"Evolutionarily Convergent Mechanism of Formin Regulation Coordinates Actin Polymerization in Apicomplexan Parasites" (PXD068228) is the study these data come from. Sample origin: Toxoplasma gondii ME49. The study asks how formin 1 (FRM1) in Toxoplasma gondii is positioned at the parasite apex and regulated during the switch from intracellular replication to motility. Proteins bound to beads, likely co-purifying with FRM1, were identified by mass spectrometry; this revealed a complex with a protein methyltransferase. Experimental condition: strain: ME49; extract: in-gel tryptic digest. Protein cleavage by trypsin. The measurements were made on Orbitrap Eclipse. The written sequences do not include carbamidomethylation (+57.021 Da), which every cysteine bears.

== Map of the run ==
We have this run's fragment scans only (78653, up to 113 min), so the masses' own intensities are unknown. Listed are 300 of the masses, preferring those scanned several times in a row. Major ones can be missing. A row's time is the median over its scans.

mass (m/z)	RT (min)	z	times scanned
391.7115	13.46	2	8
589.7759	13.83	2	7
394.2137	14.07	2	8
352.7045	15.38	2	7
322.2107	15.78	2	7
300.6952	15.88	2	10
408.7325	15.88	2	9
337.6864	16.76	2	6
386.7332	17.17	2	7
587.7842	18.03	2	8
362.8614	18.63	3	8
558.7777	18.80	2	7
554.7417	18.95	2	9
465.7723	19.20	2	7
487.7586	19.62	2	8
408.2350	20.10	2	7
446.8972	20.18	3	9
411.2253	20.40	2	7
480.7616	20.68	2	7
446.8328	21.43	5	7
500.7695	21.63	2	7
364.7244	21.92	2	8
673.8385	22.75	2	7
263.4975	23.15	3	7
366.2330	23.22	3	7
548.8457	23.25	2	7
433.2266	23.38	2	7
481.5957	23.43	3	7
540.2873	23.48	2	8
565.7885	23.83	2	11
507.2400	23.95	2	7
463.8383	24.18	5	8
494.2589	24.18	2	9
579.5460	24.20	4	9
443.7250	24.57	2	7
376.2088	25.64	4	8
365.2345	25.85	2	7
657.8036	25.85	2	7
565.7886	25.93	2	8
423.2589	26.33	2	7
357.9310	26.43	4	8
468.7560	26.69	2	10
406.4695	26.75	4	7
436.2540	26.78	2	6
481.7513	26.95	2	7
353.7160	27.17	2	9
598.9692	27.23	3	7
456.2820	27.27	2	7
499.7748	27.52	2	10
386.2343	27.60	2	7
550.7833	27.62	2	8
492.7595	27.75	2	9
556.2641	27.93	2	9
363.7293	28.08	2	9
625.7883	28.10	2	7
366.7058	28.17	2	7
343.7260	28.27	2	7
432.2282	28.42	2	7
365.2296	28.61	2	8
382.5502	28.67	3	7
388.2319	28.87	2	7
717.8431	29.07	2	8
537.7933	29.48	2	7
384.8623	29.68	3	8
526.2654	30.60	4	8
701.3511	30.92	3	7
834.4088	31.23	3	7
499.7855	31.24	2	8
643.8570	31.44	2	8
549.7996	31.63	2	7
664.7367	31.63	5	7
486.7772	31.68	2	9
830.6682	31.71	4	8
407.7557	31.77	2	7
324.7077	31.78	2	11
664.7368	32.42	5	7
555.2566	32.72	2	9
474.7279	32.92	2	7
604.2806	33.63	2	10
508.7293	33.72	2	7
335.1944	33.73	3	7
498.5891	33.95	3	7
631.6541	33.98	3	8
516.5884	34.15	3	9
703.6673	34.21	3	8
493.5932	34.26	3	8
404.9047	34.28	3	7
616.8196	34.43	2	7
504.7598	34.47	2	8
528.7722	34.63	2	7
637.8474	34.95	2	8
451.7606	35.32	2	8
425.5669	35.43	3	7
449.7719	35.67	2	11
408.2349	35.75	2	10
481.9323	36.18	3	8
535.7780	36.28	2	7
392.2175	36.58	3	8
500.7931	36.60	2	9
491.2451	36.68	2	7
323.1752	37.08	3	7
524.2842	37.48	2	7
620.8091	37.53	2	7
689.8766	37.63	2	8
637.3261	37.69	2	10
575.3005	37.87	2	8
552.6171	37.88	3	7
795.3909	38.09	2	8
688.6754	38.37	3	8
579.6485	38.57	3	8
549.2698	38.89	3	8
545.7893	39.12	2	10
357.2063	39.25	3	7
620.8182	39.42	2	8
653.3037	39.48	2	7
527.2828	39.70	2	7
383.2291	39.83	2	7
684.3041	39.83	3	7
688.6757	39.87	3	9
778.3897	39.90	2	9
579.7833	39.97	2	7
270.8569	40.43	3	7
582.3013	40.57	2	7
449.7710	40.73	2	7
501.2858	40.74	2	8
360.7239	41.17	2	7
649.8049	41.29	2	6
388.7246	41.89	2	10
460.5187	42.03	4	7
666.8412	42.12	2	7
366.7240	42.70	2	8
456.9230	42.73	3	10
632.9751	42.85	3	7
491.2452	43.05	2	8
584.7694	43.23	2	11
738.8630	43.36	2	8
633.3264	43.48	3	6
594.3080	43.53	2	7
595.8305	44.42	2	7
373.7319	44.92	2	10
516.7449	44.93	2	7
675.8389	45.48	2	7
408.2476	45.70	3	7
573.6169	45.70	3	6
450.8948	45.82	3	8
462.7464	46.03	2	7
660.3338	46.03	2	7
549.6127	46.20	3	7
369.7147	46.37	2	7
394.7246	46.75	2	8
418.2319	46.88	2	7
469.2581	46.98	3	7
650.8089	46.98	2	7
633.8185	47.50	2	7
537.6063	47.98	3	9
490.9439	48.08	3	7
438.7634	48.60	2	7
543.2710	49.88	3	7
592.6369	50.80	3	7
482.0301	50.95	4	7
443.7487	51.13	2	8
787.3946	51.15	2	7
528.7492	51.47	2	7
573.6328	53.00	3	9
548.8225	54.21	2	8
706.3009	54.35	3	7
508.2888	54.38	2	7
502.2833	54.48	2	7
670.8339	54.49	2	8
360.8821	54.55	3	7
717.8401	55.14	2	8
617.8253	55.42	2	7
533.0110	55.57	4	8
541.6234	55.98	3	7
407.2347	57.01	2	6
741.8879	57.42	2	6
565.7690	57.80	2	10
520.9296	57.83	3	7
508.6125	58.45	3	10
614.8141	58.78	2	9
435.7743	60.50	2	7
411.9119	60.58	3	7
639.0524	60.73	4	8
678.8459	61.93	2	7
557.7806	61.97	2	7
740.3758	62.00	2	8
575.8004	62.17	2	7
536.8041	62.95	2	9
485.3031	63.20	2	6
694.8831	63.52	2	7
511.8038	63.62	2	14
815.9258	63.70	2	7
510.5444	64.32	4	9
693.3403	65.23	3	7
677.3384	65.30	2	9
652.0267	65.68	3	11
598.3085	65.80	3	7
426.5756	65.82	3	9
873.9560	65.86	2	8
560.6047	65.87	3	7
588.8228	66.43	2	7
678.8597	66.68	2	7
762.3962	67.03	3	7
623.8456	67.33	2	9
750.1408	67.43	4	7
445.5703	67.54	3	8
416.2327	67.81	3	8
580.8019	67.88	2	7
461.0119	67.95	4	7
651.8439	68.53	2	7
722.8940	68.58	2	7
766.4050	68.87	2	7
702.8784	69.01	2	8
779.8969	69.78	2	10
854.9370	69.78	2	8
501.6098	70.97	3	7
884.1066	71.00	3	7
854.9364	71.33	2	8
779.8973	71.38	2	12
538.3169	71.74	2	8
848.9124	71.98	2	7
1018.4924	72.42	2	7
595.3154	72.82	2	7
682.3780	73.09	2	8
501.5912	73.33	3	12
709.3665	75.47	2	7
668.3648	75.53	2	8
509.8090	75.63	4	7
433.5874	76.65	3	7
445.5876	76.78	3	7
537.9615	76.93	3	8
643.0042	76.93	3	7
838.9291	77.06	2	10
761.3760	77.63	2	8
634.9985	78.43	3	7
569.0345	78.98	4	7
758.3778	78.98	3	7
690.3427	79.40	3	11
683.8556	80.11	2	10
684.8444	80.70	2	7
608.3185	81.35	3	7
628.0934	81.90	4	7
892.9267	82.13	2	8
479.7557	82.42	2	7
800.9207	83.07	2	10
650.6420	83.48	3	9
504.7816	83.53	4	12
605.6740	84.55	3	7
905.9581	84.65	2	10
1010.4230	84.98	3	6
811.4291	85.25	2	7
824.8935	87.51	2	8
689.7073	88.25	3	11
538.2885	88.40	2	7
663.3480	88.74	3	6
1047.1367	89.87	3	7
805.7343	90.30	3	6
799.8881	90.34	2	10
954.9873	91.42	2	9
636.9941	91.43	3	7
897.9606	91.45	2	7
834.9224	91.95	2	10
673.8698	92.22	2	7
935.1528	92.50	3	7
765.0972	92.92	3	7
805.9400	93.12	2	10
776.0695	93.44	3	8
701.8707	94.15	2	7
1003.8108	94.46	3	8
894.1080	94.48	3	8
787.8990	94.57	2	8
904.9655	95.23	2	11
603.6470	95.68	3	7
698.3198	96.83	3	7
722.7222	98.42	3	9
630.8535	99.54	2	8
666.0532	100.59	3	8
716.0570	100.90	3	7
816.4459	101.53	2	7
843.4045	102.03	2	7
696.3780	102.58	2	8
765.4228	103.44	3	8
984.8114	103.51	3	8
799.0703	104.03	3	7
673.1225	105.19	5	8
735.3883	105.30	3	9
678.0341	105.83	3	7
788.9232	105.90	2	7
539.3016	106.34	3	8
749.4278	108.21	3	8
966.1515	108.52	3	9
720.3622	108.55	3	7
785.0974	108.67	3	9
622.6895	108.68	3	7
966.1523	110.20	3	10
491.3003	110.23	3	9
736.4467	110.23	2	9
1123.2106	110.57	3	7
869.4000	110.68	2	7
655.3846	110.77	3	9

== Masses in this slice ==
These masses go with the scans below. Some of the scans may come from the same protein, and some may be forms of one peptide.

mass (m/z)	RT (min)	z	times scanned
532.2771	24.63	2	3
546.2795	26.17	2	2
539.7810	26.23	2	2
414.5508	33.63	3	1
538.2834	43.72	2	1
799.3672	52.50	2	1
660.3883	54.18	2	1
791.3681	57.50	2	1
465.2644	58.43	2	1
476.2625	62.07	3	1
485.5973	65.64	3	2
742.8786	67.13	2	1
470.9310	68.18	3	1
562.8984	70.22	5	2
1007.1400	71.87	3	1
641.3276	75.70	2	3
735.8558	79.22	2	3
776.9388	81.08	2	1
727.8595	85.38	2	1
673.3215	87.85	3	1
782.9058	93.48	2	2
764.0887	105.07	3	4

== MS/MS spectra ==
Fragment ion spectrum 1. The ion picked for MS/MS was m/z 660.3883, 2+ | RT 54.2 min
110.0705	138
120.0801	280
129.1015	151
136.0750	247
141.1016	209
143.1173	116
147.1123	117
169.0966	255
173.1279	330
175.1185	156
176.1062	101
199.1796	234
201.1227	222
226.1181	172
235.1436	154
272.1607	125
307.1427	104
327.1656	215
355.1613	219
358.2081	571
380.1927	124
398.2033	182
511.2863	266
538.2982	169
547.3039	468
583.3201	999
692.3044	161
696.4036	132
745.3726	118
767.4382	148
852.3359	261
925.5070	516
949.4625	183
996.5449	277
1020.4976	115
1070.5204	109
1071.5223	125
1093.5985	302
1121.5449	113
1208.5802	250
Likeliest peptide: LLPAGTAIPQPNK
Reliability: 99%
From: non-specific serine/threonine protein kinase (TGME49_289050, S8EWT9)
Explained peaks:
110.0705	138	?
120.0801	280	?
129.1015	151	y1-H2O
136.0750	247	?
141.1016	209	int. PA-CO
143.1173	116	?
147.1123	117	y1
169.0966	255	int. PA
173.1279	330	?
175.1185	156	?
176.1062	101	?
199.1796	234	a2
201.1227	222	?
226.1181	172	int. PQ
235.1436	154	?
272.1607	125	?
307.1427	104	?
327.1656	215	int. PAGT
355.1613	219	?
358.2081	571	y3
380.1927	124	?
398.2033	182	int. PAGTA
511.2863	266	int. PAGTAI
538.2982	169	y11-H2O++
547.3039	468	y11++
583.3201	999	y5
692.3044	161	?
696.4036	132	y6
745.3726	118	?
767.4382	148	y7
852.3359	261	?
925.5070	516	y9
949.4625	183	?
996.5449	277	y10
1020.4976	115	?
1070.5204	109	?
1071.5223	125	?
1093.5985	302	y11
1121.5449	113	?
1208.5802	250	?

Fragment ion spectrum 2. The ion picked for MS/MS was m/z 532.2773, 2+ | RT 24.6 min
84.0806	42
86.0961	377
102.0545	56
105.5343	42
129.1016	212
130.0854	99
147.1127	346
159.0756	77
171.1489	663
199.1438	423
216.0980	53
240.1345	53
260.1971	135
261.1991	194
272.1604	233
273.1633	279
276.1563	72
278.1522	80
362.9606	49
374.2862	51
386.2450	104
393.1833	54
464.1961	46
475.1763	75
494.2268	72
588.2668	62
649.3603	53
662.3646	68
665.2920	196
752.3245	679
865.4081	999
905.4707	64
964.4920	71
Likeliest peptide: VVISGNTDMK
Reliability: 99%
From: Protein-serine/threonine kinase (TGME49_318560, A0A125YPJ8)
Explained peaks:
84.0806	42	imm. K-NH3
86.0961	377	imm. L/I
102.0545	56	?
105.5343	42	?
129.1016	212	y1-H2O
130.0854	99	y1-NH3
147.1127	346	y1
159.0756	77	?
171.1489	663	a2
199.1438	423	b2
216.0980	53	int. NT
240.1345	53	?
260.1971	135	?
261.1991	194	?
272.1604	233	?
273.1633	279	?
276.1563	72	?
278.1522	80	y2
362.9606	49	?
374.2862	51	?
386.2450	104	?
393.1833	54	y3
464.1961	46	?
475.1763	75	?
494.2268	72	y4
588.2668	62	?
649.3603	53	?
662.3646	68	?
665.2920	196	y6
752.3245	679	y7
865.4081	999	y8
905.4707	64	?
964.4920	71	?

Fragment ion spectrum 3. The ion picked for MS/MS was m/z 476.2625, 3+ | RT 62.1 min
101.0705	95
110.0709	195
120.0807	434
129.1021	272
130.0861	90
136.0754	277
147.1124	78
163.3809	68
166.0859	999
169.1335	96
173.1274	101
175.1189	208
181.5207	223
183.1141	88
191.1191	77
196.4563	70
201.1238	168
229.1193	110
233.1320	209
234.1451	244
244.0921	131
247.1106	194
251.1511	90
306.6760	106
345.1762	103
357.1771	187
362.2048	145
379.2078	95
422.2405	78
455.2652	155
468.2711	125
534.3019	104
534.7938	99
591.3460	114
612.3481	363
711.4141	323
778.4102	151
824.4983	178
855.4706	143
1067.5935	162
Likeliest peptide: VM(ox)IDQLVHLQSK
Reliability: 99%
From: Protein-serine/threonine kinase (TGME49_318560, A0A125YPJ8)
Explained peaks:
101.0705	95	imm. Q
110.0709	195	imm. H
120.0807	434	?
129.1021	272	y1-H2O
130.0861	90	y1-NH3
136.0754	277	?
147.1124	78	y1
163.3809	68	?
166.0859	999	?
169.1335	96	?
173.1274	101	?
175.1189	208	?
181.5207	223	?
183.1141	88	b2-CH4SO
191.1191	77	?
196.4563	70	?
201.1238	168	?
229.1193	110	?
233.1320	209	?
234.1451	244	y2
244.0921	131	?
247.1106	194	b2
251.1511	90	?
306.6760	106	y5++
345.1762	103	y3-NH3
357.1771	187	int. IDQ
362.2048	145	y3
379.2078	95	int. HLQ
422.2405	78	?
455.2652	155	?
468.2711	125	y8-NH3++
534.3019	104	y9++
534.7938	99	?
591.3460	114	?
612.3481	363	y5
711.4141	323	y6
778.4102	151	?
824.4983	178	y7
855.4706	143	?
1067.5935	162	y9

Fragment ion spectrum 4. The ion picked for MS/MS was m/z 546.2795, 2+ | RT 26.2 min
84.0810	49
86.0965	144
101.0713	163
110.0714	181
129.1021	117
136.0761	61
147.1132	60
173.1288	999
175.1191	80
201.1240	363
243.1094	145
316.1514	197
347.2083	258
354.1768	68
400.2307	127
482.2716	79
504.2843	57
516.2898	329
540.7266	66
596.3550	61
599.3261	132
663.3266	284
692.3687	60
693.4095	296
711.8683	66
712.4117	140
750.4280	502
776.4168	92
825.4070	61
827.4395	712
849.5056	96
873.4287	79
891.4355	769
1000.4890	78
Likeliest peptide: TVDLM(ox)GQGVR
Reliability: 99%
From: Protein-serine/threonine kinase (TGME49_318560, A0A125YPJ8)
Explained peaks:
84.0810	49	?
86.0965	144	imm. L/I
101.0713	163	imm. Q
110.0714	181	?
129.1021	117	?
136.0761	61	?
147.1132	60	?
173.1288	999	a2
175.1191	80	y1
201.1240	363	b2
243.1094	145	?
316.1514	197	b3
347.2083	258	?
354.1768	68	?
400.2307	127	?
482.2716	79	?
504.2843	57	?
516.2898	329	y5
540.7266	66	?
596.3550	61	?
599.3261	132	y6-CH4SO
663.3266	284	y6
692.3687	60	?
693.4095	296	?
711.8683	66	?
712.4117	140	y7-CH4SO
750.4280	502	?
776.4168	92	y7
825.4070	61	?
827.4395	712	y8-CH4SO
849.5056	96	?
873.4287	79	y8-H2O
891.4355	769	y8
1000.4890	78	?
Likely interfering peptide: GGQVGPPVPAGR (2+), giving b3 243.1094, y4 400.2307, y6 596.3550, y7 693.4095, y8 750.4280

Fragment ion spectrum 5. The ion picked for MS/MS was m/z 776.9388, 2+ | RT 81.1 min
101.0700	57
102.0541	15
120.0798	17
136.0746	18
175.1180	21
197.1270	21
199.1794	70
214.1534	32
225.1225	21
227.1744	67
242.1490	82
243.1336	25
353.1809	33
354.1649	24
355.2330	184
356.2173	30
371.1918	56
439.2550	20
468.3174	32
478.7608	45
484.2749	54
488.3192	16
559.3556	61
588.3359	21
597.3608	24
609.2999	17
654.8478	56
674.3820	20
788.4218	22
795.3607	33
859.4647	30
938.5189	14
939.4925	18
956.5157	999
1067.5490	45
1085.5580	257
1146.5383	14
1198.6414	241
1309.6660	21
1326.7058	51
Likeliest peptide: LLQLEPANDASLLR
Reliability: 99%
From: Protein-serine/threonine kinase (TGME49_318560, A0A125YPJ8)
Explained peaks:
101.0700	57	imm. Q
102.0541	15	imm. E
120.0798	17	?
136.0746	18	?
175.1180	21	y1
197.1270	21	?
199.1794	70	a2
214.1534	32	int. LQ-CO
225.1225	21	int. LE-H2O
227.1744	67	b2
242.1490	82	int. LQ
243.1336	25	int. LE
353.1809	33	int. QLE-H2O
354.1649	24	?
355.2330	184	b3
356.2173	30	?
371.1918	56	int. QLE
439.2550	20	?
468.3174	32	b4
478.7608	45	y9++
484.2749	54	int. LQLE
488.3192	16	y4
559.3556	61	y5
588.3359	21	?
597.3608	24	b5
609.2999	17	?
654.8478	56	y12-H2O++
674.3820	20	y6
788.4218	22	y7
795.3607	33	?
859.4647	30	y8
938.5189	14	?
939.4925	18	y9-NH3
956.5157	999	y9
1067.5490	45	y10-H2O
1085.5580	257	y10
1146.5383	14	?
1198.6414	241	y11
1309.6660	21	y12-NH3
1326.7058	51	y12

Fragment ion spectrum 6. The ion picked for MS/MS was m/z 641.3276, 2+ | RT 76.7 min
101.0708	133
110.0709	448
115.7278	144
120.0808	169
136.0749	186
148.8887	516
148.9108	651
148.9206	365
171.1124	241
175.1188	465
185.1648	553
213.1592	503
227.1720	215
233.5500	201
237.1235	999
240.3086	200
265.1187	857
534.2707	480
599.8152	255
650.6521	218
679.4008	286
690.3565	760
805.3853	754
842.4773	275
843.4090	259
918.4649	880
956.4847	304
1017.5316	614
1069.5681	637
Likeliest peptide: TYVLDGVPFDR
Reliability: 99%
From: non-specific serine/threonine protein kinase (TGME49_289050, S8EWT9)
Explained peaks:
101.0708	133	?
110.0709	448	?
115.7278	144	?
120.0808	169	imm. F
136.0749	186	imm. Y
148.8887	516	?
148.9108	651	?
148.9206	365	?
171.1124	241	?
175.1188	465	y1
185.1648	553	int. VL-CO
213.1592	503	int. VL
227.1720	215	?
233.5500	201	?
237.1235	999	a2
240.3086	200	?
265.1187	857	b2
534.2707	480	y4
599.8152	255	?
650.6521	218	?
679.4008	286	?
690.3565	760	y6
805.3853	754	y7
842.4773	275	?
843.4090	259	?
918.4649	880	y8
956.4847	304	?
1017.5316	614	y9
1069.5681	637	?

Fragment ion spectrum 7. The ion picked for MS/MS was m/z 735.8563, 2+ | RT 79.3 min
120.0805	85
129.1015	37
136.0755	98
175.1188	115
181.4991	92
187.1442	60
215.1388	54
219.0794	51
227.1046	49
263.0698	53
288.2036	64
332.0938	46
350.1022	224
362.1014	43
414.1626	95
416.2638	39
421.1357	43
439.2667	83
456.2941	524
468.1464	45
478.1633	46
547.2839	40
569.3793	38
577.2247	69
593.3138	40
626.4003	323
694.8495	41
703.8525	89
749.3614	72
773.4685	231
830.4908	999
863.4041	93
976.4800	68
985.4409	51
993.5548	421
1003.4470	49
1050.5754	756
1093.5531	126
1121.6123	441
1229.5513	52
Likeliest peptide: SDM(ox)AGYGFGLPLAR
Reliability: 99%
From: Protein-serine/threonine kinase (TGME49_318560, A0A125YPJ8)
Explained peaks:
120.0805	85	imm. F
129.1015	37	?
136.0755	98	imm. Y
175.1188	115	y1
181.4991	92	?
187.1442	60	?
215.1388	54	?
219.0794	51	int. M(ox)A
227.1046	49	?
263.0698	53	int. DM(ox)
288.2036	64	?
332.0938	46	b3-H2O
350.1022	224	b3
362.1014	43	?
414.1626	95	b5-CH4SO
416.2638	39	?
421.1357	43	b4
439.2667	83	y4-NH3
456.2941	524	y4
468.1464	45	?
478.1633	46	b5
547.2839	40	?
569.3793	38	y5
577.2247	69	b6-CH4SO
593.3138	40	?
626.4003	323	y6
694.8495	41	?
703.8525	89	?
749.3614	72	?
773.4685	231	y7
830.4908	999	y8
863.4041	93	?
976.4800	68	?
985.4409	51	?
993.5548	421	y9
1003.4470	49	?
1050.5754	756	y10
1093.5531	126	?
1121.6123	441	y11
1229.5513	52	?
Likely interfering peptide: IFCMHGGLSPELNSMDQIR (3+), giving y2 288.2036, y3 416.2638, y6 749.3614, y7 863.4041, b9 1003.4470, b11 1229.5513

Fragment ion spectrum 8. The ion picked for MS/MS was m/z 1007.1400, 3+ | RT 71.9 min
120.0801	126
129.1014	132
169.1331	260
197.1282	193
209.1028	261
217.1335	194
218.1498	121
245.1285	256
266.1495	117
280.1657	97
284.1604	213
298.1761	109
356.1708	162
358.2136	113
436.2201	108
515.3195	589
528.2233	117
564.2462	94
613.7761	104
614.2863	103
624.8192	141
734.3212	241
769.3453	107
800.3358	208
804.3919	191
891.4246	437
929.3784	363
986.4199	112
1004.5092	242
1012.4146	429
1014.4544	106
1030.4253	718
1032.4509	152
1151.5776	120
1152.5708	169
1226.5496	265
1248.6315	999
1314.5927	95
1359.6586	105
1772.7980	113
Likeliest peptide: AHFGDSGQETPVSSTAAQPFLSCEPTVAK
Reliability: 99%
From: non-specific serine/threonine protein kinase (TGME49_289050, S8EWT9)
Explained peaks:
120.0801	126	imm. F
129.1014	132	y1-H2O
169.1331	260	int. PV-CO
197.1282	193	int. PV
209.1028	261	b2
217.1335	194	int. PF-CO
218.1498	121	y2
245.1285	256	int. PF
266.1495	117	int. PVS-H2O
280.1657	97	int. TPV-H2O
284.1604	213	int. PVS
298.1761	109	int. TPV
356.1708	162	b3
358.2136	113	int. PFL
436.2201	108	?
515.3195	589	y5
528.2233	117	b5
564.2462	94	b11++
613.7761	104	b12++
614.2863	103	?
624.8192	141	y11++
734.3212	241	int. PFLSCE
769.3453	107	?
800.3358	208	b8
804.3919	191	y7
891.4246	437	y8
929.3784	363	b9
986.4199	112	?
1004.5092	242	y9
1012.4146	429	b10-H2O
1014.4544	106	?
1030.4253	718	b10
1032.4509	152	?
1151.5776	120	y10
1152.5708	169	y10 isotope
1226.5496	265	b12
1248.6315	999	y11
1314.5927	95	?
1359.6586	105	y12-NH3
1772.7980	113	?

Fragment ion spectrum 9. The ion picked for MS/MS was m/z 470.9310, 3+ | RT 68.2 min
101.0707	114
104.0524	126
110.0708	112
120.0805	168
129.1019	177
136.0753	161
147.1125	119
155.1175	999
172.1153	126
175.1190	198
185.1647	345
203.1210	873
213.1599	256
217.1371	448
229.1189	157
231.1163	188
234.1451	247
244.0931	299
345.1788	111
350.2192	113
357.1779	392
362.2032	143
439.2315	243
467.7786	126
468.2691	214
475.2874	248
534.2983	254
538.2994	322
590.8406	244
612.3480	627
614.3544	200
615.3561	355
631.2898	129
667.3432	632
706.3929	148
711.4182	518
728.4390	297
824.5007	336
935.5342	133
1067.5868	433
Compared with scan 3, this peptide measures about 15.99 Da lighter. The peaks in common include that scan's y1, y2, y3, y5, y6, y7, y9 and y9++. Moved by the same mass: scan 3's b2 to 231.1163.
Likeliest peptide: VMIDQLVHLQSK
Reliability: 99%
From: Protein-serine/threonine kinase (TGME49_318560, A0A125YPJ8)
Explained peaks:
101.0707	114	imm. Q
104.0524	126	imm. M
110.0708	112	imm. H
120.0805	168	?
129.1019	177	y1-H2O
136.0753	161	?
147.1125	119	y1
155.1175	999	?
172.1153	126	?
175.1190	198	?
185.1647	345	int. LV-CO
203.1210	873	a2
213.1599	256	int. LV
217.1371	448	?
229.1189	157	int. ID
231.1163	188	b2
234.1451	247	y2
244.0931	299	int. DQ
345.1788	111	y3-NH3
350.2192	113	int. LVH
357.1779	392	int. IDQ
362.2032	143	y3
439.2315	243	?
467.7786	126	y8-H2O++
468.2691	214	y8-NH3++
475.2874	248	y4
534.2983	254	y9++
538.2994	322	?
590.8406	244	y10++
612.3480	627	y5
614.3544	200	?
615.3561	355	?
631.2898	129	?
667.3432	632	?
706.3929	148	?
711.4182	518	y6
728.4390	297	?
824.5007	336	y7
935.5342	133	y8-NH3
1067.5868	433	y9

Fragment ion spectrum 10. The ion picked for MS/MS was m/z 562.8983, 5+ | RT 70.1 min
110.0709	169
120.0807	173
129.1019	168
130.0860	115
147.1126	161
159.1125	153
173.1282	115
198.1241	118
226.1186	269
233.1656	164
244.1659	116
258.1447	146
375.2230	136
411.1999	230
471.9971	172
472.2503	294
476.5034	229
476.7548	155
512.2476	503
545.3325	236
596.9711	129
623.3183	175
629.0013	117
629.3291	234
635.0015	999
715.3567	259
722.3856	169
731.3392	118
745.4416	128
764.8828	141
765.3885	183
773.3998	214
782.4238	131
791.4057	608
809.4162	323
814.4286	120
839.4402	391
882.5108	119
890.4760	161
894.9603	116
Likeliest peptide: SSVHTPLSVPQNALSHSWHTVAVVEK
Reliability: 90%
From: Protein-serine/threonine kinase (TGME49_318560, A0A125YPJ8)
Explained peaks:
110.0709	169	imm. H
120.0807	173	?
129.1019	168	y1-H2O
130.0860	115	y1-NH3
147.1126	161	y1
159.1125	153	?
173.1282	115	?
198.1241	118	int. PQ-CO
226.1186	269	int. PQ
233.1656	164	?
244.1659	116	?
258.1447	146	y2-H2O
375.2230	136	y3
411.1999	230	b4
471.9971	172	?
472.2503	294	?
476.5034	229	?
476.7548	155	?
512.2476	503	b5
545.3325	236	y5
596.9711	129	?
623.3183	175	?
629.0013	117	?
629.3291	234	?
635.0015	999	y17+++
715.3567	259	?
722.3856	169	b7
731.3392	118	?
745.4416	128	y7
764.8828	141	?
765.3885	183	?
773.3998	214	?
782.4238	131	y14++
791.4057	608	b8-H2O
809.4162	323	b8
814.4286	120	?
839.4402	391	y15++
882.5108	119	y8
890.4760	161	b9-H2O
894.9603	116	y16-NH3++

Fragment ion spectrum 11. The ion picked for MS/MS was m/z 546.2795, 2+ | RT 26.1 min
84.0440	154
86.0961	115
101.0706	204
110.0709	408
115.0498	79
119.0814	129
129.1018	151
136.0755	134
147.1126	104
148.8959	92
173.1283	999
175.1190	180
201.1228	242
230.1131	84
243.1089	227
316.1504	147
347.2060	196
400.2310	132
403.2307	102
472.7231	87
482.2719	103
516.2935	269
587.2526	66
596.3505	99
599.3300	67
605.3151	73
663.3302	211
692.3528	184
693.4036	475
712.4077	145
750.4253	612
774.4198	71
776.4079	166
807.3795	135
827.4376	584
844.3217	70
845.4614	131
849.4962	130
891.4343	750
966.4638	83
The same precursor as scan 4 and at about the same time. The peaks in common include that scan's b2, b3, y1, y5, y6, y7 and y8.
Likeliest peptide: TVDLM(ox)GQGVR
Reliability: 99%
From: Protein-serine/threonine kinase (TGME49_318560, A0A125YPJ8)
Explained peaks:
84.0440	154	imm. Q-NH3
86.0961	115	imm. L/I
101.0706	204	imm. Q
110.0709	408	?
115.0498	79	?
119.0814	129	?
129.1018	151	?
136.0755	134	?
147.1126	104	?
148.8959	92	?
173.1283	999	a2
175.1190	180	y1
201.1228	242	b2
230.1131	84	?
243.1089	227	?
316.1504	147	b3
347.2060	196	?
400.2310	132	?
403.2307	102	?
472.7231	87	?
482.2719	103	?
516.2935	269	y5
587.2526	66	?
596.3505	99	?
599.3300	67	y6-CH4SO
605.3151	73	?
663.3302	211	y6
692.3528	184	?
693.4036	475	?
712.4077	145	y7-CH4SO
750.4253	612	?
774.4198	71	?
776.4079	166	y7
807.3795	135	?
827.4376	584	y8-CH4SO
844.3217	70	?
845.4614	131	?
849.4962	130	?
891.4343	750	y8
966.4638	83	?
Likely interfering peptide: GGQVGPPVPAGR (2+), giving b2 115.0498, b3 243.1089, y4 400.2310, y6 596.3505, y7 693.4036, y8 750.4253, y9 849.4962

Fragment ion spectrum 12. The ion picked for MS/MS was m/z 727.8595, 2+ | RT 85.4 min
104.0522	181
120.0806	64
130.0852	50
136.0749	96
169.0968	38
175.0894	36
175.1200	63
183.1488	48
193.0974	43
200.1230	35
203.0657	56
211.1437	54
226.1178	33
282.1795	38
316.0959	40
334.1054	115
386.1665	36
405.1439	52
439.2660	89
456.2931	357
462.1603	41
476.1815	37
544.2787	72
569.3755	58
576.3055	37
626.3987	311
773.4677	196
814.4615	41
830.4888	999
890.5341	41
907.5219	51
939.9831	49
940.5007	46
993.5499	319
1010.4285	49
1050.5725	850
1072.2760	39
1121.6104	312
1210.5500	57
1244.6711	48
Against scan 7, this peptide measures about 15.99 Da lighter. Shared peaks include scan 7's y4, y5, y6, y7, y8, y9, y10 and y11. Moved by the same mass: that scan's b3 to 334.1054, b4 to 405.1439, b5 to 462.1603.
Likeliest peptide: SDMAGYGFGLPLAR
Reliability: 99%
From: Protein-serine/threonine kinase (TGME49_318560, A0A125YPJ8)
Explained peaks:
104.0522	181	imm. M
120.0806	64	imm. F
130.0852	50	?
136.0749	96	imm. Y
169.0968	38	?
175.0894	36	?
175.1200	63	y1
183.1488	48	int. LP-CO
193.0974	43	?
200.1230	35	?
203.0657	56	b2
211.1437	54	int. LP
226.1178	33	?
282.1795	38	int. PLA
316.0959	40	b3-H2O
334.1054	115	b3
386.1665	36	?
405.1439	52	b4
439.2660	89	y4-NH3
456.2931	357	y4
462.1603	41	b5
476.1815	37	?
544.2787	72	?
569.3755	58	y5
576.3055	37	?
626.3987	311	y6
773.4677	196	y7
814.4615	41	?
830.4888	999	y8
890.5341	41	?
907.5219	51	?
939.9831	49	?
940.5007	46	?
993.5499	319	y9
1010.4285	49	?
1050.5725	850	y10
1072.2760	39	?
1121.6104	312	y11
1210.5500	57	?
1244.6711	48	?

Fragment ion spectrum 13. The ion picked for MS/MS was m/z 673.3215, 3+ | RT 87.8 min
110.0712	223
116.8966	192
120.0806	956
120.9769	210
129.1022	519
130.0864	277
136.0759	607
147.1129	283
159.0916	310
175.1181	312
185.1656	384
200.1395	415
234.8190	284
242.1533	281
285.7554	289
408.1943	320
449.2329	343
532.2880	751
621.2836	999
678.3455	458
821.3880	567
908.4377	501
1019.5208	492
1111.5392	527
Likeliest peptide: LQDIWSFGYSTVGDSNTK
Reliability: 90%
From: Protein-serine/threonine kinase (TGME49_318560, A0A125YPJ8)
Explained peaks:
110.0712	223	?
116.8966	192	?
120.0806	956	imm. F
120.9769	210	?
129.1022	519	y1-H2O
130.0864	277	y1-NH3
136.0759	607	imm. Y
147.1129	283	y1
159.0916	310	imm. W
175.1181	312	?
185.1656	384	?
200.1395	415	?
234.8190	284	?
242.1533	281	b2
285.7554	289	?
408.1943	320	?
449.2329	343	y4
532.2880	751	?
621.2836	999	y6
678.3455	458	?
821.3880	567	y8
908.4377	501	y9
1019.5208	492	?
1111.5392	527	?

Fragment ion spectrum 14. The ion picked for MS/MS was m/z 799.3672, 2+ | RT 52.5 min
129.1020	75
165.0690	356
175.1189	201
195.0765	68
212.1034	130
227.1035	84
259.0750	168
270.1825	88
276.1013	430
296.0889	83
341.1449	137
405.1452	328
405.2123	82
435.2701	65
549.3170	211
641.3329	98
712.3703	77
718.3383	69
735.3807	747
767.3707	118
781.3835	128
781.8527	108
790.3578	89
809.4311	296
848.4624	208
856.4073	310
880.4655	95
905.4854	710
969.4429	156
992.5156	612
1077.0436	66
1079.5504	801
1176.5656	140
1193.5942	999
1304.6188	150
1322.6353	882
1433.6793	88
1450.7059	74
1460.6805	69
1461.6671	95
Likeliest peptide: M(ox)QENSSGLGENFIR
Reliability: 99%
From: Protein-serine/threonine kinase (TGME49_318560, A0A125YPJ8)
Explained peaks:
129.1020	75	?
165.0690	356	?
175.1189	201	y1
195.0765	68	?
212.1034	130	b2-CH4SO
227.1035	84	?
259.0750	168	b2-NH3
270.1825	88	?
276.1013	430	b2
296.0889	83	?
341.1449	137	b3-CH4SO
405.1452	328	b3
405.2123	82	?
435.2701	65	y3
549.3170	211	y4
641.3329	98	?
712.3703	77	?
718.3383	69	?
735.3807	747	y6
767.3707	118	precursor-CH4SO++
781.3835	128	?
781.8527	108	?
790.3578	89	precursor-H2O++
809.4311	296	?
848.4624	208	y7
856.4073	310	?
880.4655	95	?
905.4854	710	y8
969.4429	156	?
992.5156	612	y9
1077.0436	66	?
1079.5504	801	y10
1176.5656	140	y11-NH3
1193.5942	999	y11
1304.6188	150	y12-H2O
1322.6353	882	y12
1433.6793	88	y13-NH3
1450.7059	74	y13
1460.6805	69	?
1461.6671	95	?

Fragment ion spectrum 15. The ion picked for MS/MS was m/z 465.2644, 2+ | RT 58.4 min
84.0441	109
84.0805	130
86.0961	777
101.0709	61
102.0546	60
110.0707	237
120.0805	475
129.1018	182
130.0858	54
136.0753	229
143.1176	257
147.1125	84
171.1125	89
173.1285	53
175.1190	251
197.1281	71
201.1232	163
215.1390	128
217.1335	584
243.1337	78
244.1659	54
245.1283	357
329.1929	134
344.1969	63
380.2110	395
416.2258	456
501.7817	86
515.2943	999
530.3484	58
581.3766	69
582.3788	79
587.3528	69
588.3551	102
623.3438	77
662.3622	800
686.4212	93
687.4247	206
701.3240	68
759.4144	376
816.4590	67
Likeliest peptide: GLPFVSPGR
Reliability: 99%
From: non-specific serine/threonine protein kinase (TGME49_289050, S8EWT9)
Explained peaks:
84.0441	109	?
84.0805	130	?
86.0961	777	imm. L/I
101.0709	61	?
102.0546	60	?
110.0707	237	?
120.0805	475	imm. F
129.1018	182	?
130.0858	54	?
136.0753	229	?
143.1176	257	a2
147.1125	84	?
171.1125	89	b2
173.1285	53	?
175.1190	251	y1
197.1281	71	?
201.1232	163	?
215.1390	128	?
217.1335	584	int. PF-CO
243.1337	78	?
244.1659	54	?
245.1283	357	int. PF
329.1929	134	y3
344.1969	63	int. PFV
380.2110	395	y7++
416.2258	456	y4
501.7817	86	?
515.2943	999	y5
530.3484	58	?
581.3766	69	?
582.3788	79	?
587.3528	69	?
588.3551	102	?
623.3438	77	?
662.3622	800	y6
686.4212	93	?
687.4247	206	?
701.3240	68	?
759.4144	376	y7
816.4590	67	?

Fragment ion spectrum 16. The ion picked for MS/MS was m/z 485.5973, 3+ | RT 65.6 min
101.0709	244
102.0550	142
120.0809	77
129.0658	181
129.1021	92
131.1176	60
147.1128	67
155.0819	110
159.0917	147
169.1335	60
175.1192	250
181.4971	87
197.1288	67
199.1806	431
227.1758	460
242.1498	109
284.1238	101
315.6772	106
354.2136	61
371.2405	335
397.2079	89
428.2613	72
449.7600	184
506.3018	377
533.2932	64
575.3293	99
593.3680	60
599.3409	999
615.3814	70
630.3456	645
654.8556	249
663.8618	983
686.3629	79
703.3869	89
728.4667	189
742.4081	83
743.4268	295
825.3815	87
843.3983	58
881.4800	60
Likeliest peptide: GAEWIREELPVR
Reliability: 99%
From: Protein-serine/threonine kinase (TGME49_318560, A0A125YPJ8)
Explained peaks:
101.0709	244	a2
102.0550	142	imm. E
120.0809	77	?
129.0658	181	b2
129.1021	92	?
131.1176	60	?
147.1128	67	?
155.0819	110	?
159.0917	147	imm. W
169.1335	60	int. PV-CO
175.1192	250	y1
181.4971	87	?
197.1288	67	int. PV
199.1806	431	?
227.1758	460	?
242.1498	109	?
284.1238	101	?
315.6772	106	?
354.2136	61	y3-NH3
371.2405	335	y3
397.2079	89	?
428.2613	72	?
449.7600	184	y7++
506.3018	377	y8++
533.2932	64	?
575.3293	99	?
593.3680	60	?
599.3409	999	y9++
615.3814	70	?
630.3456	645	?
654.8556	249	y10-H2O++
663.8618	983	y10++
686.3629	79	?
703.3869	89	?
728.4667	189	?
742.4081	83	y6
743.4268	295	?
825.3815	87	b7-NH3
843.3983	58	?
881.4800	60	y7-NH3

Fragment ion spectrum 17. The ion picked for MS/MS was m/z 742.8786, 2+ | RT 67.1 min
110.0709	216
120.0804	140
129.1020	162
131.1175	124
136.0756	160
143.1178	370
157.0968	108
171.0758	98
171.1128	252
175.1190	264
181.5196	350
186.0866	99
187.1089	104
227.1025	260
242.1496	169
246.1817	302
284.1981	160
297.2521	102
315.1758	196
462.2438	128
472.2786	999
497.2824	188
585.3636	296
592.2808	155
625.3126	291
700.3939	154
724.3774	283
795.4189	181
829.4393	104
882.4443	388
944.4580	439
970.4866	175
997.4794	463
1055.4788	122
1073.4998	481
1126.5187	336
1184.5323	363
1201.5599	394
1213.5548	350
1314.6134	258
Likeliest peptide: GLIQEDEDLPEVK
Reliability: 99%
From: Protein-serine/threonine kinase (TGME49_318560, A0A125YPJ8)
Explained peaks:
110.0709	216	?
120.0804	140	?
129.1020	162	y1-H2O
131.1175	124	?
136.0756	160	?
143.1178	370	a2
157.0968	108	?
171.0758	98	?
171.1128	252	b2
175.1190	264	?
181.5196	350	?
186.0866	99	?
187.1089	104	?
227.1025	260	int. PE
242.1496	169	int. IQ
246.1817	302	y2
284.1981	160	b3
297.2521	102	?
315.1758	196	?
462.2438	128	?
472.2786	999	y4
497.2824	188	?
585.3636	296	y5
592.2808	155	y10-H2O++
625.3126	291	?
700.3939	154	y6
724.3774	283	?
795.4189	181	?
829.4393	104	y7
882.4443	388	?
944.4580	439	y8
970.4866	175	?
997.4794	463	?
1055.4788	122	y9-H2O
1073.4998	481	y9
1126.5187	336	?
1184.5323	363	y10-NH3
1201.5599	394	y10
1213.5548	350	?
1314.6134	258	?

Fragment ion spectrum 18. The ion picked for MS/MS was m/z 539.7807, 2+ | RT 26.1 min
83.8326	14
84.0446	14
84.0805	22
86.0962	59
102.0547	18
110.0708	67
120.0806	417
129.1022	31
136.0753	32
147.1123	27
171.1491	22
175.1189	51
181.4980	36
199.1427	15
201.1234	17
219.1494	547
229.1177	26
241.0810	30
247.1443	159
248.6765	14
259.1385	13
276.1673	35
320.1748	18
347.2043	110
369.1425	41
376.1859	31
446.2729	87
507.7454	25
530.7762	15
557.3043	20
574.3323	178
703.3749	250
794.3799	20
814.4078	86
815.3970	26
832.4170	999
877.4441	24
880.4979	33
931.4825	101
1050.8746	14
Likeliest peptide: FVEEQVATR
Reliability: 99%
From: Tho complex subunit 7 (TGME49_294780, A0A125YWG3)
Explained peaks:
83.8326	14	?
84.0446	14	imm. E-H2O
84.0805	22	?
86.0962	59	?
102.0547	18	imm. E
110.0708	67	?
120.0806	417	imm. F
129.1022	31	?
136.0753	32	?
147.1123	27	?
171.1491	22	?
175.1189	51	y1
181.4980	36	?
199.1427	15	?
201.1234	17	int. VE-CO
219.1494	547	a2
229.1177	26	int. VE
241.0810	30	?
247.1443	159	b2
248.6765	14	?
259.1385	13	y2-NH3
276.1673	35	y2
320.1748	18	?
347.2043	110	y3
369.1425	41	?
376.1859	31	b3
446.2729	87	y4
507.7454	25	?
530.7762	15	precursor-H2O++
557.3043	20	y5-NH3
574.3323	178	y5
703.3749	250	y6
794.3799	20	?
814.4078	86	y7-H2O
815.3970	26	y7-NH3
832.4170	999	y7
877.4441	24	?
880.4979	33	?
931.4825	101	y8
1050.8746	14	?

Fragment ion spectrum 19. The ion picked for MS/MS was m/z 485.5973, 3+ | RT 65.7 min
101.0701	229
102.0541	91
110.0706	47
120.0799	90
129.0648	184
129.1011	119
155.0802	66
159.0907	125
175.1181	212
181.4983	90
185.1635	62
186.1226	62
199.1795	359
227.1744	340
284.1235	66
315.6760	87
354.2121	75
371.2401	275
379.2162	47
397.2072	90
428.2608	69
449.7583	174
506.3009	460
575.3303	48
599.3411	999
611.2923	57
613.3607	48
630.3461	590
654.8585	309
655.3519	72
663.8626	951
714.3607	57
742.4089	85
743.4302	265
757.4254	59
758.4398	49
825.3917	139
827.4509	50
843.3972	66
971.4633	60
The same precursor as scan 16 and at about the same time. Shared peaks include that scan's b2, y1, y3, y6, y7++, y8++, y9++ and y10++.
Likeliest peptide: GAEWIREELPVR
Reliability: 99%
From: Protein-serine/threonine kinase (TGME49_318560, A0A125YPJ8)
Explained peaks:
101.0701	229	a2
102.0541	91	imm. E
110.0706	47	?
120.0799	90	?
129.0648	184	b2
129.1011	119	?
155.0802	66	?
159.0907	125	imm. W
175.1181	212	y1
181.4983	90	?
185.1635	62	?
186.1226	62	y3++
199.1795	359	?
227.1744	340	?
284.1235	66	?
315.6760	87	?
354.2121	75	y3-NH3
371.2401	275	y3
379.2162	47	?
397.2072	90	?
428.2608	69	?
449.7583	174	y7++
506.3009	460	y8++
575.3303	48	?
599.3411	999	y9++
611.2923	57	?
613.3607	48	y5
630.3461	590	?
654.8585	309	y10-H2O++
655.3519	72	y10-NH3++
663.8626	951	y10++
714.3607	57	?
742.4089	85	y6
743.4302	265	?
757.4254	59	?
758.4398	49	?
825.3917	139	b7-NH3
827.4509	50	?
843.3972	66	?
971.4633	60	b8

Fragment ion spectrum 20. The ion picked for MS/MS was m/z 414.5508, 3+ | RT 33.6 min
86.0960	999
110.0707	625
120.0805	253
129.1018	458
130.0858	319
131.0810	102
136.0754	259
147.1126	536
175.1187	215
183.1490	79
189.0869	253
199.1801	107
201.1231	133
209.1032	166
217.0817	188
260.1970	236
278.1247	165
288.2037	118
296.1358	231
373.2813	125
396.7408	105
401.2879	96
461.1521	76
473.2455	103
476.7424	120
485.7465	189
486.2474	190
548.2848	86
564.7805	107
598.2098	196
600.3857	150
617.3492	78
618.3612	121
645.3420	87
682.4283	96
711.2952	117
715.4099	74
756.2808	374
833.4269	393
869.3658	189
Likeliest peptide: LSAHSEEDLLK
Reliability: 99%
From: Tho complex subunit 7 (TGME49_294780, A0A125YWG3)
Explained peaks:
86.0960	999	imm. L/I
110.0707	625	imm. H
120.0805	253	?
129.1018	458	y1-H2O
130.0858	319	y1-NH3
131.0810	102	?
136.0754	259	?
147.1126	536	y1
175.1187	215	?
183.1490	79	?
189.0869	253	int. SE-CO
199.1801	107	?
201.1231	133	b2
209.1032	166	int. AH
217.0817	188	int. SE
260.1970	236	y2
278.1247	165	int. SAH-H2O
288.2037	118	?
296.1358	231	int. SAH
373.2813	125	y3
396.7408	105	?
401.2879	96	?
461.1521	76	int. SEED
473.2455	103	?
476.7424	120	y8-H2O++
485.7465	189	y8++
486.2474	190	y8++ isotope
548.2848	86	?
564.7805	107	y10++
598.2098	196	?
600.3857	150	?
617.3492	78	y5
618.3612	121	?
645.3420	87	?
682.4283	96	?
711.2952	117	?
715.4099	74	?
756.2808	374	?
833.4269	393	y7
869.3658	189	b8

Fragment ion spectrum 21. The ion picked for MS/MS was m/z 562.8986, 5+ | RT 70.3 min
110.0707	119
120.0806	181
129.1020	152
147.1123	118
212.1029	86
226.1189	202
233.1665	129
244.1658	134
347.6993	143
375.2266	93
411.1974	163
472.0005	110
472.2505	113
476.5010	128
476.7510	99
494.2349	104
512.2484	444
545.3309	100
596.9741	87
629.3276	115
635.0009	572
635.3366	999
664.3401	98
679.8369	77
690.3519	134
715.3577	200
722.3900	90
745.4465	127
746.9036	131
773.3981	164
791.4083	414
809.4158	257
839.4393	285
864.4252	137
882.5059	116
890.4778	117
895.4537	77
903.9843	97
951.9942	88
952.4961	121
Same precursor as scan 10 and at about the same time. Shared peaks include scan 10's b8, y1, y3, y5, y7, y8, y15++ and y17+++.
Likeliest peptide: SSVHTPLSVPQNALSHSWHTVAVVEK
Reliability: 99%
From: Protein-serine/threonine kinase (TGME49_318560, A0A125YPJ8)
Explained peaks:
110.0707	119	imm. H
120.0806	181	?
129.1020	152	y1-H2O
147.1123	118	y1
212.1029	86	?
226.1189	202	int. PQ
233.1665	129	?
244.1658	134	?
347.6993	143	?
375.2266	93	y3
411.1974	163	b4
472.0005	110	?
472.2505	113	?
476.5010	128	?
476.7510	99	?
494.2349	104	b5-H2O
512.2484	444	b5
545.3309	100	y5
596.9741	87	?
629.3276	115	?
635.0009	572	y17+++
635.3366	999	y17+++ isotope
664.3401	98	?
679.8369	77	?
690.3519	134	y12++
715.3577	200	?
722.3900	90	b7
745.4465	127	y7
746.9036	131	y13++
773.3981	164	?
791.4083	414	b8-H2O
809.4158	257	b8
839.4393	285	y15++
864.4252	137	?
882.5059	116	y8
890.4778	117	b9-H2O
895.4537	77	?
903.9843	97	?
951.9942	88	y17++
952.4961	121	y17++ isotope

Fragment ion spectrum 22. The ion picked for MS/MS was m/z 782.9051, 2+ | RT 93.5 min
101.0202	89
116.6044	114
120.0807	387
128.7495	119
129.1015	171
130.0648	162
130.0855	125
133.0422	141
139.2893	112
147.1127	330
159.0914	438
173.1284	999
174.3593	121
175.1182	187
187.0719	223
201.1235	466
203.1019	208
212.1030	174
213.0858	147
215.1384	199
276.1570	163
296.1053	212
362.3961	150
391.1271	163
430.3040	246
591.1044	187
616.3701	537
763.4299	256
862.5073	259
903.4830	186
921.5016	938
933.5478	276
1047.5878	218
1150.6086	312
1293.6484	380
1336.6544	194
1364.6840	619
Likeliest peptide: TVADMNAFVQLVEK
Reliability: 99%
From: Protein-serine/threonine kinase (TGME49_318560, A0A125YPJ8)
Explained peaks:
101.0202	89	?
116.6044	114	?
120.0807	387	imm. F
128.7495	119	?
129.1015	171	y1-H2O
130.0648	162	?
130.0855	125	y1-NH3
133.0422	141	?
139.2893	112	?
147.1127	330	y1
159.0914	438	?
173.1284	999	a2
174.3593	121	?
175.1182	187	?
187.0719	223	int. AD
201.1235	466	b2
203.1019	208	?
212.1030	174	?
213.0858	147	?
215.1384	199	?
276.1570	163	y2
296.1053	212	?
362.3961	150	?
391.1271	163	?
430.3040	246	?
591.1044	187	?
616.3701	537	y5
763.4299	256	?
862.5073	259	y7
903.4830	186	?
921.5016	938	?
933.5478	276	y8
1047.5878	218	y9
1150.6086	312	?
1293.6484	380	y11
1336.6544	194	?
1364.6840	619	y12

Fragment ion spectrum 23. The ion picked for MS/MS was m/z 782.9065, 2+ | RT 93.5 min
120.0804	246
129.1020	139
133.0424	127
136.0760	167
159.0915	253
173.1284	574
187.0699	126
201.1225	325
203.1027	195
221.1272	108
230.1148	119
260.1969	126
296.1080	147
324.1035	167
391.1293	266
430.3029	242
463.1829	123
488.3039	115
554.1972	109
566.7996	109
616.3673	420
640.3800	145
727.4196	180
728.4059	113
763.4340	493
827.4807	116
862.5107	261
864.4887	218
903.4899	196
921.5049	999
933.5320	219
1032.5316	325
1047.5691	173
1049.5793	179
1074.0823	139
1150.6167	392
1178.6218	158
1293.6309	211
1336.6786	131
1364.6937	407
The same precursor as scan 22 and at about the same time. Shared peaks include that scan's b2, y5, y7, y8, y9, y11 and y12.
Likeliest peptide: TVADMNAFVQLVEK
Reliability: 98%
From: Protein-serine/threonine kinase (TGME49_318560, A0A125YPJ8)
Explained peaks:
120.0804	246	imm. F
129.1020	139	y1-H2O
133.0424	127	?
136.0760	167	?
159.0915	253	?
173.1284	574	a2
187.0699	126	?
201.1225	325	b2
203.1027	195	?
221.1272	108	?
230.1148	119	?
260.1969	126	?
296.1080	147	?
324.1035	167	?
391.1293	266	?
430.3029	242	?
463.1829	123	?
488.3039	115	y4
554.1972	109	?
566.7996	109	?
616.3673	420	y5
640.3800	145	?
727.4196	180	?
728.4059	113	?
763.4340	493	?
827.4807	116	?
862.5107	261	y7
864.4887	218	?
903.4899	196	?
921.5049	999	?
933.5320	219	y8
1032.5316	325	?
1047.5691	173	y9
1049.5793	179	?
1074.0823	139	?
1150.6167	392	?
1178.6218	158	y10
1293.6309	211	y11
1336.6786	131	?
1364.6937	407	y12

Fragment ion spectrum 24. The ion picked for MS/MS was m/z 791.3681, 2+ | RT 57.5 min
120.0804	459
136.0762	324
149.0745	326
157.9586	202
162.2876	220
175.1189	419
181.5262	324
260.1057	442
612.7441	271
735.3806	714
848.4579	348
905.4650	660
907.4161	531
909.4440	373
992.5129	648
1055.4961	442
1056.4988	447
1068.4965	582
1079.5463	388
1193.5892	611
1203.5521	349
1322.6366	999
Relative to scan 14, the neutral mass is about 16.00 Da lighter. The peaks in common include scan 14's y1, y6, y7, y9, y10, y11 and y12. Shifted by that mass: scan 14's b2 to 260.1057.
Likeliest peptide: MQENSSGLGENFIR
Reliability: 99%
From: Protein-serine/threonine kinase (TGME49_318560, A0A125YPJ8)
Explained peaks:
120.0804	459	imm. F
136.0762	324	?
149.0745	326	?
157.9586	202	?
162.2876	220	?
175.1189	419	y1
181.5262	324	?
260.1057	442	b2
612.7441	271	?
735.3806	714	y6
848.4579	348	y7
905.4650	660	?
907.4161	531	?
909.4440	373	?
992.5129	648	y9
1055.4961	442	?
1056.4988	447	?
1068.4965	582	?
1079.5463	388	y10
1193.5892	611	y11
1203.5521	349	?
1322.6366	999	y12

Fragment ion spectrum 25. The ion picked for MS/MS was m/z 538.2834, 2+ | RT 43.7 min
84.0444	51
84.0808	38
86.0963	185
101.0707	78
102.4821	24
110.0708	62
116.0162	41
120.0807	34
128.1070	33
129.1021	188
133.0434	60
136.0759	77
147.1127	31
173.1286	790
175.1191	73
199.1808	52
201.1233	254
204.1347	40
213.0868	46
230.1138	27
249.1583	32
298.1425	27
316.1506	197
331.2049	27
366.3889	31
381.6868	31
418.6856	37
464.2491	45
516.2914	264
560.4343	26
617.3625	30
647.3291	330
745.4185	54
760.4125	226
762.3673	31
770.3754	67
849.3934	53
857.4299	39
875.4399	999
Compared with scan 4, this peptide measures about 15.99 Da lighter. The peaks in common include scan 4's b2, b3, y1 and y5. Moved by the same mass: scan 4's y6 to 647.3291, y7 to 760.4125, y8 to 875.4399.
Likeliest peptide: TVDLMGQGVR
Reliability: 99%
From: Protein-serine/threonine kinase (TGME49_318560, A0A125YPJ8)
Explained peaks:
84.0444	51	imm. Q-NH3
84.0808	38	?
86.0963	185	imm. L/I
101.0707	78	imm. Q
102.4821	24	?
110.0708	62	?
116.0162	41	?
120.0807	34	?
128.1070	33	?
129.1021	188	?
133.0434	60	?
136.0759	77	?
147.1127	31	?
173.1286	790	a2
175.1191	73	y1
199.1808	52	?
201.1233	254	b2
204.1347	40	?
213.0868	46	?
230.1138	27	?
249.1583	32	?
298.1425	27	b3-H2O
316.1506	197	b3
331.2049	27	y3
366.3889	31	?
381.6868	31	?
418.6856	37	?
464.2491	45	?
516.2914	264	y5
560.4343	26	?
617.3625	30	?
647.3291	330	y6
745.4185	54	?
760.4125	226	y7
762.3673	31	?
770.3754	67	?
849.3934	53	?
857.4299	39	y8-H2O
875.4399	999	y8

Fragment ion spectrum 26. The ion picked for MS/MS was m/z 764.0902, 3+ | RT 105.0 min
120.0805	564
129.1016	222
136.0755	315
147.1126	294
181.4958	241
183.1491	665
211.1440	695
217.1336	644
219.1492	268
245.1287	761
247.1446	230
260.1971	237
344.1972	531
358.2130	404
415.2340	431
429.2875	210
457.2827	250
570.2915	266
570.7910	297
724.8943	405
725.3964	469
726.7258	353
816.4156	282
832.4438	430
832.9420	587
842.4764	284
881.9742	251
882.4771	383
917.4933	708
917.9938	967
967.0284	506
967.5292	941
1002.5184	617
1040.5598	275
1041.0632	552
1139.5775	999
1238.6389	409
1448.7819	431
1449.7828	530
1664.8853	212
Likeliest peptide: LPFVAVTNPLVHSVYETYLK
Reliability: 99%
From: Protein-serine/threonine kinase (TGME49_318560, A0A125YPJ8)
Explained peaks:
120.0805	564	imm. F
129.1016	222	y1-H2O
136.0755	315	imm. Y
147.1126	294	y1
181.4958	241	?
183.1491	665	a2
211.1440	695	b2
217.1336	644	int. PF-CO
219.1492	268	int. FV-CO
245.1287	761	int. PF
247.1446	230	int. FV
260.1971	237	y2
344.1972	531	int. PFV
358.2130	404	b3
415.2340	431	int. PFVA
429.2875	210	a4
457.2827	250	b4
570.2915	266	y9++
570.7910	297	y9++ isotope
724.8943	405	y12++
725.3964	469	y12++ isotope
726.7258	353	?
816.4156	282	y6
832.4438	430	y14++
832.9420	587	y14++ isotope
842.4764	284	b8
881.9742	251	y15++
882.4771	383	y15++ isotope
917.4933	708	y16++
917.9938	967	y16++ isotope
967.0284	506	y17++
967.5292	941	y17++ isotope
1002.5184	617	y8
1040.5598	275	y18++
1041.0632	552	y18++ isotope
1139.5775	999	y9
1238.6389	409	y10
1448.7819	431	y12
1449.7828	530	y12 isotope
1664.8853	212	?

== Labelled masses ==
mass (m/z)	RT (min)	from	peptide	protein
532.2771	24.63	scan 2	VVISGNTDMK	Protein-serine/threonine kinase (A0A125YPJ8)
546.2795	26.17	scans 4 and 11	TVDLM(ox)GQGVR	Protein-serine/threonine kinase (A0A125YPJ8)
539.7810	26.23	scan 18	FVEEQVATR	Tho complex subunit 7 (A0A125YWG3)
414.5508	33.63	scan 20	LSAHSEEDLLK	Tho complex subunit 7 (A0A125YWG3)
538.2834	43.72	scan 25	TVDLMGQGVR	Protein-serine/threonine kinase (A0A125YPJ8)
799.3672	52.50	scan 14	M(ox)QENSSGLGENFIR	Protein-serine/threonine kinase (A0A125YPJ8)
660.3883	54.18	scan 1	LLPAGTAIPQPNK	non-specific serine/threonine protein kinase (S8EWT9)
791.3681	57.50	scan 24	MQENSSGLGENFIR	Protein-serine/threonine kinase (A0A125YPJ8)
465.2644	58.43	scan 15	GLPFVSPGR	non-specific serine/threonine protein kinase (S8EWT9)
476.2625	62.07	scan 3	VM(ox)IDQLVHLQSK	Protein-serine/threonine kinase (A0A125YPJ8)
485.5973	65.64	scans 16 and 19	GAEWIREELPVR	Protein-serine/threonine kinase (A0A125YPJ8)
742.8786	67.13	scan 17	GLIQEDEDLPEVK	Protein-serine/threonine kinase (A0A125YPJ8)
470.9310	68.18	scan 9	VMIDQLVHLQSK	Protein-serine/threonine kinase (A0A125YPJ8)
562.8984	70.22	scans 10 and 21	SSVHTPLSVPQNALSHSWHTVAVVEK	Protein-serine/threonine kinase (A0A125YPJ8)
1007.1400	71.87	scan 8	AHFGDSGQETPVSSTAAQPFLSCEPTVAK	non-specific serine/threonine protein kinase (S8EWT9)
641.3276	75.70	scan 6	TYVLDGVPFDR	non-specific serine/threonine protein kinase (S8EWT9)
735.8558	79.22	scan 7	SDM(ox)AGYGFGLPLAR	Protein-serine/threonine kinase (A0A125YPJ8)
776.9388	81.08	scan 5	LLQLEPANDASLLR	Protein-serine/threonine kinase (A0A125YPJ8)
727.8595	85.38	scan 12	SDMAGYGFGLPLAR	Protein-serine/threonine kinase (A0A125YPJ8)
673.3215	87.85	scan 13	LQDIWSFGYSTVGDSNTK	Protein-serine/threonine kinase (A0A125YPJ8)
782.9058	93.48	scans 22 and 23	TVADMNAFVQLVEK	Protein-serine/threonine kinase (A0A125YPJ8)
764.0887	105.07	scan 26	LPFVAVTNPLVHSVYETYLK	Protein-serine/threonine kinase (A0A125YPJ8)

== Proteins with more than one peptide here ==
- Scans 1, 6, 8 and 15: 4 peptides of non-specific serine/threonine protein kinase (TGME49_289050, S8EWT9). These scans cover residues 2166-2178, 2205-2213, 2427-2437 and 2685-2713 of its 2887 residues.
- Scans 2, 3, 4, 5, 7, 9, 10, 11, 12, 13, 14, 16, 17, 19, 21, 22, 23, 24, 25 and 26: 12 peptides of Protein-serine/threonine kinase (TGME49_318560, A0A125YPJ8). These scans cover residues 70-95, 109-134, 145-164, 177-190, 198-207, 234-245, 284-293, 333-345 and 371-416 of its 468 residues.
- Scans 18 and 20: 2 peptides of Tho complex subunit 7 (TGME49_294780, A0A125YWG3). These scans cover residues 131-141 and 286-294 of its 323 residues.